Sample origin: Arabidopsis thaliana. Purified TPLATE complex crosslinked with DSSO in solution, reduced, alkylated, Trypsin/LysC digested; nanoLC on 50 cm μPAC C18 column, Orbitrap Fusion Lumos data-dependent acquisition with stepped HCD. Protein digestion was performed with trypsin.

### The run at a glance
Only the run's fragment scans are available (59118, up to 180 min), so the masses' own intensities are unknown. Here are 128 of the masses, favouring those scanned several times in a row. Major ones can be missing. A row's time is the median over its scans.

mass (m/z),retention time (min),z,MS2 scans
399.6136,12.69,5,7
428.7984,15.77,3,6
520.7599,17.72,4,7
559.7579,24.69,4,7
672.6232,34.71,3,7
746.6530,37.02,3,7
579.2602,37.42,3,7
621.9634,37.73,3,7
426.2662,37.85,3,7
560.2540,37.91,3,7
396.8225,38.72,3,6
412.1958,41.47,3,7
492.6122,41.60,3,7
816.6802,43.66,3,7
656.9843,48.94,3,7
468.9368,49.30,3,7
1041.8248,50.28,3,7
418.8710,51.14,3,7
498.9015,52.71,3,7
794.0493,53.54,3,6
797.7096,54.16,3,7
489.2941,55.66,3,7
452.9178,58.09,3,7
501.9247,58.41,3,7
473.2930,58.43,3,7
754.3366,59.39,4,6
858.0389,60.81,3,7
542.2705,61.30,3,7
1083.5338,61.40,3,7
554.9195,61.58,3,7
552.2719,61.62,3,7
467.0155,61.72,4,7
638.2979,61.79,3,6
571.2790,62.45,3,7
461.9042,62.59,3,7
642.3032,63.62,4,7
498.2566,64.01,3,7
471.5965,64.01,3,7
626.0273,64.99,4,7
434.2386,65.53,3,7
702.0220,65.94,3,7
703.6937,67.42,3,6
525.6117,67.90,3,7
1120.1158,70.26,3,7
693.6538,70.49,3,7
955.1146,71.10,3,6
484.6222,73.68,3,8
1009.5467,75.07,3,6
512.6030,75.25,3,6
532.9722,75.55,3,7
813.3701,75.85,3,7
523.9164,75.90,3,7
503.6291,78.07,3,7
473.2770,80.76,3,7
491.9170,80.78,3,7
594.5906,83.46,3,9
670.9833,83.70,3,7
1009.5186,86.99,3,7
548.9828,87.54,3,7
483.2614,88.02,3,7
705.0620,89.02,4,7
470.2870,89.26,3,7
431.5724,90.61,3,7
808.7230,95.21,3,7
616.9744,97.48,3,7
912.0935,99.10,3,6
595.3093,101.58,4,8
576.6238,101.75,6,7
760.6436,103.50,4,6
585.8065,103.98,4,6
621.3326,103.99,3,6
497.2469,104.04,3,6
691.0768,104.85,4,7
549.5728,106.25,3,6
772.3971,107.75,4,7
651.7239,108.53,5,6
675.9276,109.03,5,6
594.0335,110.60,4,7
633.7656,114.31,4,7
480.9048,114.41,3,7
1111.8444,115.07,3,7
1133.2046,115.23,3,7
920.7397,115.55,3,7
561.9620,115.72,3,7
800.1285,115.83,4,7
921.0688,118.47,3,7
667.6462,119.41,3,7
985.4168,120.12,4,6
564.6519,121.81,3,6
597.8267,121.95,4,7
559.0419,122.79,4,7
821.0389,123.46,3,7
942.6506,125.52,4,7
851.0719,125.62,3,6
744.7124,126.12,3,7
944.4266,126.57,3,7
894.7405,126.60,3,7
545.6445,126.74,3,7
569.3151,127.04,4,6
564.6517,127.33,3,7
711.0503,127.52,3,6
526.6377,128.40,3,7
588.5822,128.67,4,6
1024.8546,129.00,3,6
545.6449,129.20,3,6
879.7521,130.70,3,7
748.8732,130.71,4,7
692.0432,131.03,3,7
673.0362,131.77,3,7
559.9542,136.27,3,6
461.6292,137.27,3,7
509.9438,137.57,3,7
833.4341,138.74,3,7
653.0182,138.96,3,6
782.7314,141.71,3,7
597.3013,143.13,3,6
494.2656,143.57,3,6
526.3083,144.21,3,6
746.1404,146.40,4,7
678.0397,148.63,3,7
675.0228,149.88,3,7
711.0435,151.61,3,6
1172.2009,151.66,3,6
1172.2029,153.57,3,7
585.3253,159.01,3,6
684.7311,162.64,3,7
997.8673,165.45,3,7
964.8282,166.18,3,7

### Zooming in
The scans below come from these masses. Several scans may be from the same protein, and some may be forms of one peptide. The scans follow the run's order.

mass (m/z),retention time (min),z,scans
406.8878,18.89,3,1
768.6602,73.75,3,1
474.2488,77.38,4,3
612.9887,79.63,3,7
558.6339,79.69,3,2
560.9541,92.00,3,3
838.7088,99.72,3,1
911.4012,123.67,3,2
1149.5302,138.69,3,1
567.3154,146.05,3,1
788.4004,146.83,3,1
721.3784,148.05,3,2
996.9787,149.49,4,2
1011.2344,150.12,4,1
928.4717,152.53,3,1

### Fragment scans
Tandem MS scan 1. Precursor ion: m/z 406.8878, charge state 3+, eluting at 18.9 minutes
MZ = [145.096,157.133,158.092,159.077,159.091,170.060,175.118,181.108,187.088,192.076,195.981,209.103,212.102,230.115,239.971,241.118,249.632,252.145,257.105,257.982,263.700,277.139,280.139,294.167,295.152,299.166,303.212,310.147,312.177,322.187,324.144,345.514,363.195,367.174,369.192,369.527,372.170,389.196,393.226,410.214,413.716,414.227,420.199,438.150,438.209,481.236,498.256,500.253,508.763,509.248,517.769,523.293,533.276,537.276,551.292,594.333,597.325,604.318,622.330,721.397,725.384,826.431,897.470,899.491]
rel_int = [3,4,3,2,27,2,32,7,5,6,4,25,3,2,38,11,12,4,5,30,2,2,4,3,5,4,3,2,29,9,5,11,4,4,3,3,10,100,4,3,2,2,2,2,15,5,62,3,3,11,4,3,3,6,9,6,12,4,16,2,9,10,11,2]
Sequence: IAHATGAVWHR
P(correct): 99%
Also possible: none in contention
Protein: Transducin/WD40 repeat-like superfamily protein (TWD40-2, F4KIH8)
Fragment ions: 157.133: a2, 158.092: y1-NH3, 159.077: int TG, 159.091: imm. W, 175.118: y1, 181.108: int AH-CO, 209.103: int AH, 212.102: int ATG-H2O, 230.115: int ATG, 241.118: y3-NH3++, 249.632: y3++, 280.139: int AHA, 294.167: y2-H2O, 295.152: y2-NH3, 299.166: y4++, 312.177: y2, 322.187: b3, 324.144: int WH, 345.514: y9+++, 363.195: y6++, 367.174: int HATG, 369.192: y10+++, 369.527: y10+++ M+1, 393.226: b4, 413.716: y7++, 498.256: y3, 508.763: y9-H2O++, 509.248: y9-NH3++, 517.769: y9++, 551.292: b6, 594.333: a7, 597.325: y4, 604.318: b7-H2O, 622.330: b7, 721.397: b8, 725.384: y6, 826.431: y7, 897.470: y8

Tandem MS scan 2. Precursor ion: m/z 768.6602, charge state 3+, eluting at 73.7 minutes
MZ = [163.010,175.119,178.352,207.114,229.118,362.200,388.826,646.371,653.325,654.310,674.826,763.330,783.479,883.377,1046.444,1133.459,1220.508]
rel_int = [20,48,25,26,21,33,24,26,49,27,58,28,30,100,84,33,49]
Sequence: SGFGNSNVSSFSSYDDGFSSQK
P(correct): 90%
Also possible: none in contention
Protein: Transducin/WD40 repeat-like superfamily protein (TWD40-2, F4KIH8)
Fragment ions: 362.200: y3, 653.325: y6, 763.330: b8, 883.377: y8, 1046.444: y9, 1133.459: y10, 1220.508: y11

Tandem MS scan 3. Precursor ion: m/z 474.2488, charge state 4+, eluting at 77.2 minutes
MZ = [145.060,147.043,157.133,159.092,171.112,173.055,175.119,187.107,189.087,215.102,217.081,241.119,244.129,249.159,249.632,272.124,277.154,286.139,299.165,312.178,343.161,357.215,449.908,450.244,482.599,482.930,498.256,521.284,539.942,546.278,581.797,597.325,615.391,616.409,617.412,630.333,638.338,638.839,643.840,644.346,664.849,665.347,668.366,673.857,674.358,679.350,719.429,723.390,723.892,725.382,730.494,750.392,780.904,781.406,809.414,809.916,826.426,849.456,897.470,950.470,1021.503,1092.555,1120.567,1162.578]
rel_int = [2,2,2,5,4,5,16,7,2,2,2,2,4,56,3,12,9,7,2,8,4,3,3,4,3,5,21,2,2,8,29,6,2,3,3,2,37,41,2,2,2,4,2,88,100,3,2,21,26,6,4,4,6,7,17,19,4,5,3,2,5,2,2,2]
Relative to scan 1, the neutral mass is about 675.32 Da heavier. Recurring here: scan 1's y2, y3, y3++, y4, y4++, y6, y7 and y8.
Sequence: YLGDVAIAH[Carbamidomethyl]ATGAVWHR
P(correct): 90%
Also possible: none in contention
Protein: Transducin/WD40 repeat-like superfamily protein (TWD40-2, F4KIH8)
Fragment ions: 145.060: int GD-CO, 159.092: imm. W, 171.112: int LG, 173.055: int GD, 175.119: y1, 187.107: int DV-CO, 215.102: int DV, 241.119: y3-NH3++, 249.159: a2, 249.632: y3++, 272.124: int GDV, 277.154: b2, 286.139: int LGD, 299.165: y4++, 312.178: y2, 343.161: int GDVA, 450.244: int AIAH[Carbamidomethyl], 482.599: y13+++, 482.930: y13+++ M+1, 498.256: y3, 539.942: y15+++, 546.278: y9++, 581.797: y10++, 597.325: y4, 638.338: y11++, 638.839: y11++ M+1, 664.849: y12-H2O++, 665.347: y12-NH3++, 668.366: y5, 673.857: y12++, 674.358: y12++ M+1, 723.390: y13++, 723.892: y13++ M+1, 725.382: y6, 780.904: y14++, 781.406: y14++ M+1, 809.414: y15++, 809.916: y15++ M+1, 826.426: y7, 897.470: y8, 1162.578: y10

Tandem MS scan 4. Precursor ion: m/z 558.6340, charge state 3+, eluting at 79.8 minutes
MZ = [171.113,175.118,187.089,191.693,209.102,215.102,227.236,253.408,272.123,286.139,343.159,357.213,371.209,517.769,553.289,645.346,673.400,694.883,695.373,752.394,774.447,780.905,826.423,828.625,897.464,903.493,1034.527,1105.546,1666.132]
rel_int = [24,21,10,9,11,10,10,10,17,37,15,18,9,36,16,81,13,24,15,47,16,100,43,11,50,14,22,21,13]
Compared with scan 3, this peptide measures about 220.09 Da lighter. The peaks in common include scan 3's y1, y7 and y8.
Sequence: LGDVAIAHATGAVWHR
P(correct): 99%
Also possible: none in contention
Protein: Transducin/WD40 repeat-like superfamily protein (TWD40-2, F4KIH8)
Fragment ions: 171.113: b2, 175.118: y1, 209.102: int AH, 215.102: int DV, 272.123: int GDV, 286.139: b3, 343.159: int GDVA, 517.769: y9++, 553.289: y10++, 645.346: y12++, 694.883: y13++, 752.394: y14++, 780.905: y15++, 826.423: y7, 897.464: y8, 1034.527: y9, 1105.546: y10

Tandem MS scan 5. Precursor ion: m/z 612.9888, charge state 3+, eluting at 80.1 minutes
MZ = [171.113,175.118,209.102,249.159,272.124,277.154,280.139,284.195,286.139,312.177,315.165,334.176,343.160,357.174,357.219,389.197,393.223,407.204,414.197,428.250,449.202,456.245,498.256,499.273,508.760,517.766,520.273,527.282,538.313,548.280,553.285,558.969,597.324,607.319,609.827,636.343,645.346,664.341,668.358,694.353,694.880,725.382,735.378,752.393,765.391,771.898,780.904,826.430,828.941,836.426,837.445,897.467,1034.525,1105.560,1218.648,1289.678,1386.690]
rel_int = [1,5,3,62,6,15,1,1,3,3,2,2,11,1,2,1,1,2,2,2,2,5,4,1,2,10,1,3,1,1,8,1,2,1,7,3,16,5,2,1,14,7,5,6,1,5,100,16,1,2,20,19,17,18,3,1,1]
Relative to scan 3, this peptide measures about 57.02 Da lighter. Recurring here: scan 3's y1, y2, y3, y4, y5, y6, y7 and y8. Moved by the same mass, divided by the ion's charge: scan 3's y9++ to 517.766, y10 to 1105.560, y10++ to 553.285, y11++ to 609.827, y12++ to 645.346.
Sequence: YLGDVAIAHATGAVWHR
P(correct): 99%
Also possible: none in contention
Protein: Transducin/WD40 repeat-like superfamily protein (TWD40-2, F4KIH8)
Fragment ions: 171.113: int LG, 175.118: y1, 209.102: int AH, 249.159: a2, 272.124: int GDV, 277.154: b2, 280.139: int AHA, 284.195: int VAI, 286.139: int LGD, 312.177: y2, 334.176: b3, 343.160: int GDVA, 393.223: int AIAH, 449.202: b4, 498.256: y3, 508.760: y9-H2O++, 517.766: y9++, 553.285: y10++, 597.324: y4, 609.827: y11++, 636.343: y12-H2O++, 645.346: y12++, 668.358: y5, 694.880: y13++, 725.382: y6, 752.393: y14++, 771.898: y15-H2O++, 780.904: y15++, 826.430: y7, 837.445: y16++, 897.467: y8, 1034.525: y9, 1105.560: y10, 1218.648: y11, 1289.678: y12

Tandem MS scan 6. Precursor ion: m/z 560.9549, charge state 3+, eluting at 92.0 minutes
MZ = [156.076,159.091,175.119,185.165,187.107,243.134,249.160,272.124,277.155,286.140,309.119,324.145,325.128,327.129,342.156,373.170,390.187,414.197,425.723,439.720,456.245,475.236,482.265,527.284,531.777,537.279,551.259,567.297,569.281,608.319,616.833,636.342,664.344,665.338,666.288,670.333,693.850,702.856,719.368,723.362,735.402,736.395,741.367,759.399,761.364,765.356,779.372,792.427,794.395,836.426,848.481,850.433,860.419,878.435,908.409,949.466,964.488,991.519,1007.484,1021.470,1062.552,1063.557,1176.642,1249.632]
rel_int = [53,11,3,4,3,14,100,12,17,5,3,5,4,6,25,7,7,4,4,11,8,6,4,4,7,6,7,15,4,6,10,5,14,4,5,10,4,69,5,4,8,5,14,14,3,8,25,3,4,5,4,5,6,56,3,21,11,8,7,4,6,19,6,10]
Compared with scan 5, this peptide measures about 156.10 Da lighter. The peaks in common include scan 5's b2. Moved by the same mass: that scan's y2 to 156.076 (y1 here), y3 to 342.156 (y2 here), y6 to 569.281 (y5 here), y7 to 670.333 (y6 here), y8 to 741.367 (y7 here).
Sequence: YLGDVAIAHATGAVWH
P(correct): 99%
Also possible: none in contention
Protein: Transducin/WD40 repeat-like superfamily protein (TWD40-2, F4KIH8)
Fragment ions: 156.076: y1, 159.091: imm. W, 249.160: a2, 272.124: int GDV, 277.155: b2, 286.140: int LGD, 324.145: y2-H2O, 342.156: y2, 439.720: y8++, 475.236: y9++, 531.777: y10++, 567.297: y11++, 569.281: y5, 616.833: y12++, 665.338: y13-H2O++, 670.333: y6, 693.850: y14-H2O++, 702.856: y14++, 723.362: y7-H2O, 741.367: y7, 759.399: y15++, 860.419: y8-H2O, 878.435: y8, 949.466: y9, 1062.552: y10

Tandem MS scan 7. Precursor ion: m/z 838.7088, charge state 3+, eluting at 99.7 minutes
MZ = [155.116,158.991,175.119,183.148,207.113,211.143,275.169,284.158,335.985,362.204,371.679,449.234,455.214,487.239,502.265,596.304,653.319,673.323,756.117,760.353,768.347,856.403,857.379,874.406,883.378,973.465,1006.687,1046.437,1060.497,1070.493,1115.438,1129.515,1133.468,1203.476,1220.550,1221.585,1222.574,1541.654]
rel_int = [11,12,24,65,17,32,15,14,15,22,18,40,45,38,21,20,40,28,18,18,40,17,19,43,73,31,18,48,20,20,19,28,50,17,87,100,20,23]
Against scan 2, the neutral mass is about 210.15 Da heavier. Recurring here: that scan's y3, y6, y8, y9 and y10. Moved by the same mass: that scan's b8 to 973.465 (b10 here).
Sequence: PLSGFGNSNVSSFSSYDDGFSSQK
P(correct): 99%
Also possible: none in contention
Protein: Transducin/WD40 repeat-like superfamily protein (TWD40-2, F4KIH8)
Fragment ions: 183.148: a2, 211.143: b2, 275.169: y2, 362.204: y3, 449.234: y4, 502.265: b5, 596.304: y5, 653.319: y6, 673.323: b7, 760.353: b8, 768.347: y7, 856.403: b9-H2O, 857.379: b9-NH3, 874.406: b9, 883.378: y8, 973.465: b10, 1046.437: y9, 1060.497: b11, 1115.438: y10-H2O, 1129.515: b12-H2O, 1133.468: y10, 1203.476: y11-NH3, 1541.654: y14

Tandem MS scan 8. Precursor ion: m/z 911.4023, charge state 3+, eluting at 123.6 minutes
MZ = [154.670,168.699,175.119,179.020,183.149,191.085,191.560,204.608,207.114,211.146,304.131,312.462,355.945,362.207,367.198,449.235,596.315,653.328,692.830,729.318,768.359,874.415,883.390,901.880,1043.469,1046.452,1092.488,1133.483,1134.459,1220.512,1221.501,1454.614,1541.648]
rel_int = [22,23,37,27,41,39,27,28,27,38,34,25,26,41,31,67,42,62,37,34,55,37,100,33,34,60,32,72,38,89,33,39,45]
Against scan 7, the neutral mass is about 218.08 Da heavier. Recurring here: that scan's y4, y5, y6, y7, y8, y9, y10 and y14. Shifted by that mass: scan 7's b9 to 1092.488 (b11 here).
Sequence: SMPLSGFGNSNVSSFSSYDDGFSSQK
P(correct): 90%
Also possible: none in contention
Protein: Transducin/WD40 repeat-like superfamily protein (TWD40-2, F4KIH8)
Fragment ions: 183.149: int PL-CO, 191.085: a2, 211.146: int PL, 362.207: y3, 449.235: y4, 596.315: y5, 653.328: y6, 768.359: y7, 883.390: y8, 1046.452: y9, 1092.488: b11, 1133.483: y10, 1220.512: y11, 1454.614: y13, 1541.648: y14

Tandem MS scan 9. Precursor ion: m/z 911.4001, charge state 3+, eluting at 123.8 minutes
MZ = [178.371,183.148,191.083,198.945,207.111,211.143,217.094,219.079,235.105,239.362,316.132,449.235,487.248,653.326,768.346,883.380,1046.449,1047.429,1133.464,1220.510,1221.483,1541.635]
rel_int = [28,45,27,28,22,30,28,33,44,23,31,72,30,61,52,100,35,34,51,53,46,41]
Same precursor as scan 8 and at about the same time. Shared peaks include that scan's y4, y6, y7, y8, y9, y10, y11 and y14.
Sequence: SMPLSGFGNSNVSSFSSYDDGFSSQK
P(correct): 90%
Also possible: none in contention
Protein: Transducin/WD40 repeat-like superfamily protein (TWD40-2, F4KIH8)
Fragment ions: 183.148: int PL-CO, 191.083: a2, 207.111: int SF-CO, 211.143: int PL, 219.079: b2, 235.105: int SF, 316.132: b3, 449.235: y4, 653.326: y6, 768.346: y7, 883.380: y8, 1046.449: y9, 1133.464: y10, 1220.510: y11, 1541.635: y14

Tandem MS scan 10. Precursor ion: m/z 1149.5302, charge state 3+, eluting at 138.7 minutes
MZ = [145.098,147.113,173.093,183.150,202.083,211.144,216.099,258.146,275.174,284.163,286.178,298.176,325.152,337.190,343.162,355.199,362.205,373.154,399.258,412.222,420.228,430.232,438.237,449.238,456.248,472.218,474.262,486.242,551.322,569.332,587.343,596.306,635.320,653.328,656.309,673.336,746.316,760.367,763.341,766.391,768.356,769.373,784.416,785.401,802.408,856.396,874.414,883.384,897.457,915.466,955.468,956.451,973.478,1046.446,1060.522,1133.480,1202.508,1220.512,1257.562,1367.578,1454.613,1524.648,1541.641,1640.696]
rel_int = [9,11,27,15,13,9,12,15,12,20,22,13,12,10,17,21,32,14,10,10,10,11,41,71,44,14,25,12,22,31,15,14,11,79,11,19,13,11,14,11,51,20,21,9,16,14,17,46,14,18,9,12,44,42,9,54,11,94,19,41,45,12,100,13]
Against scan 8, the neutral mass is about 714.38 Da heavier. Recurring here: scan 8's y6, y7, y8, y9, y10, y11, y13 and y14.
Sequence: TAISTIQSMPLSGFGNSNVSSFSSYDDGFSSQK
P(correct): 99%
Also possible: none in contention
Protein: Transducin/WD40 repeat-like superfamily protein (TWD40-2, F4KIH8)
Fragment ions: 145.098: a2, 147.113: y1, 173.093: b2, 183.150: int PL-CO, 202.083: int NS, 211.144: int PL, 216.099: int QS, 258.146: y2-NH3, 275.174: y2, 286.178: b3, 298.176: int PLS, 355.199: b4-H2O, 362.205: y3, 430.232: int STIQ, 449.238: y4, 456.248: b5-H2O, 474.262: b5, 569.332: b6-H2O, 587.343: b6, 596.306: y5, 635.320: y6-H2O, 653.328: y6, 768.356: y7, 785.401: b8-NH3, 883.384: y8, 915.466: b9-H2O, 1046.446: y9, 1133.480: y10, 1202.508: y11-H2O, 1220.512: y11, 1257.562: y24++, 1367.578: y12, 1454.613: y13, 1541.641: y14

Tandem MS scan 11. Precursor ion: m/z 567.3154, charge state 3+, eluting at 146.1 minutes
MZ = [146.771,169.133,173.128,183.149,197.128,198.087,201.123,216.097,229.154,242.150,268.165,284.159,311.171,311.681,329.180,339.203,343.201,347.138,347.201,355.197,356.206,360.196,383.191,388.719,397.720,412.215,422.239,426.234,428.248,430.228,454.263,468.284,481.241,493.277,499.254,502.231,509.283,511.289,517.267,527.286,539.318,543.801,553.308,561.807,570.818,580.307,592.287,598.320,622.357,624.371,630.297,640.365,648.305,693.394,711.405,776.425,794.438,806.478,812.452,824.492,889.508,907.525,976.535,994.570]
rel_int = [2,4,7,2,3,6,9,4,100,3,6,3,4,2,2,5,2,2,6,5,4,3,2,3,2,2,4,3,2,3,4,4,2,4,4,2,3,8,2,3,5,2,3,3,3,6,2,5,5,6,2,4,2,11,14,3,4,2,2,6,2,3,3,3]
Sequence: ISPVAATAISTIQSMPL
P(correct): 99%
Also possible: none in contention
Protein: Transducin/WD40 repeat-like superfamily protein (TWD40-2, F4KIH8)
Fragment ions: 169.133: int PV-CO, 173.128: a2, 197.128: int PV, 198.087: int QS-H2O, 201.123: b2, 216.097: int QS, 229.154: y2, 242.150: int IQ, 268.165: int PVA, 284.159: int SPV, 311.171: int IQS-H2O, 329.180: int IQS, 339.203: int PVAA, 347.138: int QSM, 355.197: int SPVA, 360.196: y3, 430.228: int STIQ, 468.284: b5, 511.289: int PVAATA, 539.318: b6, 622.357: b7-H2O, 640.365: b7, 693.394: b8-H2O, 711.405: b8, 806.478: b9-H2O, 824.492: b9, 994.570: b11-H2O

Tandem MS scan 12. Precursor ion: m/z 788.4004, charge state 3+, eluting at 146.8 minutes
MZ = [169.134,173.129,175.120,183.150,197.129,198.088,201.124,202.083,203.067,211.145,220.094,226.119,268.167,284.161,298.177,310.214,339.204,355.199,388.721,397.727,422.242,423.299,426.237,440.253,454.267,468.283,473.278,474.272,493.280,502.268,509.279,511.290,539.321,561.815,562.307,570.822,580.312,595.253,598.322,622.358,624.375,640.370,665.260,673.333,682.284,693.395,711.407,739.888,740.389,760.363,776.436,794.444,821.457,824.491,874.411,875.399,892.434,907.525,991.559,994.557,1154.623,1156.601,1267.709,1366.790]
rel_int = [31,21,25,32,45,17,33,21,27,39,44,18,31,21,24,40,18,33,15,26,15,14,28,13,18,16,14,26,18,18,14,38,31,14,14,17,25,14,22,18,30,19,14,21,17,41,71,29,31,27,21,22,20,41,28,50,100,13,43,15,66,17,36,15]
Compared with scan 11, the neutral mass is about 663.26 Da heavier. Shared peaks include scan 11's b2, b5, b6, b7, b8 and b9.
Sequence: ISPVAATAISTIQSMPLSGFGNSN
P(correct): 90%
Also possible: none in contention
Protein: Transducin/WD40 repeat-like superfamily protein (TWD40-2, F4KIH8)
Fragment ions: 173.129: a2, 201.124: b2, 202.083: y2-H2O, 203.067: y2-NH3, 220.094: y2, 268.167: int PVA, 284.161: int SPV, 298.177: b3, 339.204: int PVAA, 355.199: int SPVA, 440.253: int PVAAT, 468.283: b5, 502.268: int PLSGF, 511.290: int PVAATA, 539.321: b6, 595.253: y6, 622.358: b7-H2O, 640.370: b7, 665.260: y7-NH3, 682.284: y7, 693.395: b8-H2O, 711.407: b8, 824.491: b9, 874.411: y9-H2O, 875.399: y9-NH3, 994.557: b11-H2O

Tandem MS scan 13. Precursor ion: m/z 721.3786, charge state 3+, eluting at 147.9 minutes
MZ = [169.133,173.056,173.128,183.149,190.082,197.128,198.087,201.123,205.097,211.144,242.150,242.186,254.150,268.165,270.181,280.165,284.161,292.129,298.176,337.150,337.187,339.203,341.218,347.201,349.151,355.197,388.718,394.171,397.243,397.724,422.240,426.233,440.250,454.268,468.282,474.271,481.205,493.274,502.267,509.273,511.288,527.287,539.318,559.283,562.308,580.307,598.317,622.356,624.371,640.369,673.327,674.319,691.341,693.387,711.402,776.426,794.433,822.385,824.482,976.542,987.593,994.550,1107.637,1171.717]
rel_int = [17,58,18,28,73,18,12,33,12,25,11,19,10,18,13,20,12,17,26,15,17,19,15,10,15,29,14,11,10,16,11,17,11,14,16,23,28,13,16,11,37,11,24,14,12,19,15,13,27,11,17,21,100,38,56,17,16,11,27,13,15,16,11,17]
Compared with scan 12, the neutral mass is about 201.07 Da lighter. Recurring here: scan 12's b2, b3, b5, b6, b7, b8 and b9.
Sequence: ISPVAATAISTIQSMPLSGFGN
P(correct): 99%
Also possible: none in contention
Protein: Transducin/WD40 repeat-like superfamily protein (TWD40-2, F4KIH8)
Fragment ions: 169.133: int PV-CO, 173.056: y2-NH3, 173.128: a2, 183.149: int PL-CO, 190.082: y2, 197.128: int PV, 201.123: b2, 205.097: int GF, 211.144: int PL, 242.150: int IQ, 268.165: int PVA, 270.181: a3, 280.165: b3-H2O, 284.161: int SPV, 292.129: int SGF, 298.176: b3, 337.150: y3, 339.203: int PVAA, 349.151: int SGFG, 355.197: int SPVA, 394.171: y4, 397.243: b4, 440.250: int PVAAT, 468.282: b5, 481.205: y5, 502.267: int PLSGF, 511.288: int PVAATA, 539.318: b6, 559.283: int PLSGFG, 622.356: b7-H2O, 640.369: b7, 673.327: y7-H2O, 674.319: y7-NH3, 691.341: y7, 693.387: b8-H2O, 711.402: b8, 822.385: y8, 824.482: b9, 994.550: b11-H2O, 1107.637: b12-H2O

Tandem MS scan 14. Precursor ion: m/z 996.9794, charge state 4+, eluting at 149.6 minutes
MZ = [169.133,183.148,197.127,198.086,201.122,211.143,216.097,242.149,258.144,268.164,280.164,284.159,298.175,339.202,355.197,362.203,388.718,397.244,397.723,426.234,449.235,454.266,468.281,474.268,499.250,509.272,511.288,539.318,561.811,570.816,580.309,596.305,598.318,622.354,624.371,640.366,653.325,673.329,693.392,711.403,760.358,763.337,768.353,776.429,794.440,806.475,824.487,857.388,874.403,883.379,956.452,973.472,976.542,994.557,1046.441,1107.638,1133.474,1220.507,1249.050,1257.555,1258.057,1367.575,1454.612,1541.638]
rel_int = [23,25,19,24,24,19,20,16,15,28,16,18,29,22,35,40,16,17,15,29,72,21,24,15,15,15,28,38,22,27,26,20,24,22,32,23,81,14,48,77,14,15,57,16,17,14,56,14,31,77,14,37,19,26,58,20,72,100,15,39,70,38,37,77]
Compared with scan 10, the neutral mass is about 538.32 Da heavier. Recurring here: scan 10's y8, y9, y10, y11, y12, y13, y14 and y24++. Moved by the same mass: scan 10's b2 to 711.403 (b8 here), b3 to 824.487 (b9 here).
Sequence: ISPVAATAISTIQSMPLSGFGNSNVSSFSSYDDGFSSQK
P(correct): 99%
Also possible: none in contention
Protein: Transducin/WD40 repeat-like superfamily protein (TWD40-2, F4KIH8)
Fragment ions: 169.133: int PV-CO, 183.148: int PL-CO, 197.127: int PV, 198.086: int QS-H2O, 201.122: b2, 211.143: int PL, 216.097: int QS, 242.149: int IQ, 258.144: y2-NH3, 268.164: int PVA, 280.164: b3-H2O, 284.159: int SPV, 298.175: b3, 339.202: int PVAA, 355.197: int SPVA, 362.203: y3, 397.244: b4, 449.235: y4, 468.281: b5, 511.288: int PVAATA, 539.318: b6, 596.305: y5, 622.354: b7-H2O, 640.366: b7, 653.325: y6, 693.392: b8-H2O, 711.403: b8, 768.353: y7, 806.475: b9-H2O, 824.487: b9, 883.379: y8, 994.557: b11-H2O, 1046.441: y9, 1107.638: b12-H2O, 1133.474: y10, 1220.507: y11, 1249.050: y24-NH3++, 1257.555: y24++, 1258.057: y24++ M+1, 1367.575: y12, 1454.612: y13, 1541.638: y14

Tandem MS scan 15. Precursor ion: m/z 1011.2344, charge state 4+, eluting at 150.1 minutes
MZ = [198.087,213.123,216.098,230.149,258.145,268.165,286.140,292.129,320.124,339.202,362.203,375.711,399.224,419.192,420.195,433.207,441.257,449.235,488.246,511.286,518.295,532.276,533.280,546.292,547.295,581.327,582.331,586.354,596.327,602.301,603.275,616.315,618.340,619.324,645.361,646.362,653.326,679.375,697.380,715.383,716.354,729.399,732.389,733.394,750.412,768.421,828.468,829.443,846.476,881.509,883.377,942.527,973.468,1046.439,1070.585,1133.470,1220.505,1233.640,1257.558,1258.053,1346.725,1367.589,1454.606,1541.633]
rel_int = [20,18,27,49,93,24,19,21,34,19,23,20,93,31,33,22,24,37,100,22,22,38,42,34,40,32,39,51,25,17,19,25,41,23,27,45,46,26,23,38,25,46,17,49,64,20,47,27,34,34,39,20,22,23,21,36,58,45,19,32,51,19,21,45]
Sequence: not identified

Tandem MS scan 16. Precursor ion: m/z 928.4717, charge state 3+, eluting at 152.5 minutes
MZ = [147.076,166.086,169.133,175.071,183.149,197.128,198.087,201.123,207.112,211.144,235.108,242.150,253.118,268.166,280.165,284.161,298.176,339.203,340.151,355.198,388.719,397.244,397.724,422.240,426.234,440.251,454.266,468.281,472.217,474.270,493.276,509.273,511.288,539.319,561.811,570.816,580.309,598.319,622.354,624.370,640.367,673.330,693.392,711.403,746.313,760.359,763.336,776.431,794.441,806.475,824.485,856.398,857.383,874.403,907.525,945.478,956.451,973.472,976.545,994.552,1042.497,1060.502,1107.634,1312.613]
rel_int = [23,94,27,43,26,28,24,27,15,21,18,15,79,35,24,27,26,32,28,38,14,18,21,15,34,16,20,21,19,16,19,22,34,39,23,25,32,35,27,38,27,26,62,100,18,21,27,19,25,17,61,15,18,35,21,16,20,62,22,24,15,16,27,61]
Compared with scan 12, this peptide measures about 420.21 Da heavier. Recurring here: that scan's b2, b3, b5, b6, b7, b8 and b9.
Sequence: ISPVAATAISTIQSMPLSGFGNSNVSSF
P(correct): 90%
Also possible: none in contention
Protein: Transducin/WD40 repeat-like superfamily protein (TWD40-2, F4KIH8)
Fragment ions: 147.076: int SS-CO, 166.086: y1, 169.133: int PV-CO, 175.071: int SS, 183.149: int PL-CO, 197.128: int PV, 201.123: b2, 211.144: int PL, 235.108: y2-H2O, 242.150: int IQ, 253.118: y2, 268.166: int PVA, 280.165: b3-H2O, 284.161: int SPV, 298.176: b3, 339.203: int PVAA, 340.151: y3, 355.198: int SPVA, 397.244: b4, 440.251: int PVAAT, 468.281: b5, 511.288: int PVAATA, 539.319: b6, 622.354: b7-H2O, 640.367: b7, 693.392: b8-H2O, 711.403: b8, 806.475: b9-H2O, 824.485: b9, 994.552: b11-H2O, 1107.634: b12-H2O, 1312.613: y13

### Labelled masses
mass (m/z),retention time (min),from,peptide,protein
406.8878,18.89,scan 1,IAHATGAVWHR,TWD40-2
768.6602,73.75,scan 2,SGFGNSNVSSFSSYDDGFSSQK,TWD40-2
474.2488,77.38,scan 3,YLGDVAIAH[Carbamidomethyl]ATGAVWHR,TWD40-2
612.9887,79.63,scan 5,YLGDVAIAHATGAVWHR,TWD40-2
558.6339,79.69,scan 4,LGDVAIAHATGAVWHR,TWD40-2
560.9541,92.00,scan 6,YLGDVAIAHATGAVWH,TWD40-2
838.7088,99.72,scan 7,PLSGFGNSNVSSFSSYDDGFSSQK,TWD40-2
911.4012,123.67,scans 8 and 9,SMPLSGFGNSNVSSFSSYDDGFSSQK,TWD40-2
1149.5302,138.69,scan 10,TAISTIQSMPLSGFGNSNVSSFSSYDDGFSSQK,TWD40-2
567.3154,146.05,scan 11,ISPVAATAISTIQSMPL,TWD40-2
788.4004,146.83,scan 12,ISPVAATAISTIQSMPLSGFGNSN,TWD40-2
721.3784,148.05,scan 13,ISPVAATAISTIQSMPLSGFGN,TWD40-2
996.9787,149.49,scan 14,ISPVAATAISTIQSMPLSGFGNSNVSSFSSYDDGFSSQK,TWD40-2
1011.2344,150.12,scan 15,no label,-
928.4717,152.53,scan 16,ISPVAATAISTIQSMPLSGFGNSNVSSF,TWD40-2

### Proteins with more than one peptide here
- Scans 1, 2, 3, 4, 5, 6, 7, 8, 9, 10, 11, 12, 13, 14 and 16: 13 peptides of Transducin/WD40 repeat-like superfamily protein (TWD40-2, F4KIH8). These scans cover residues 620-658 and 716-732 of its 1377 residues.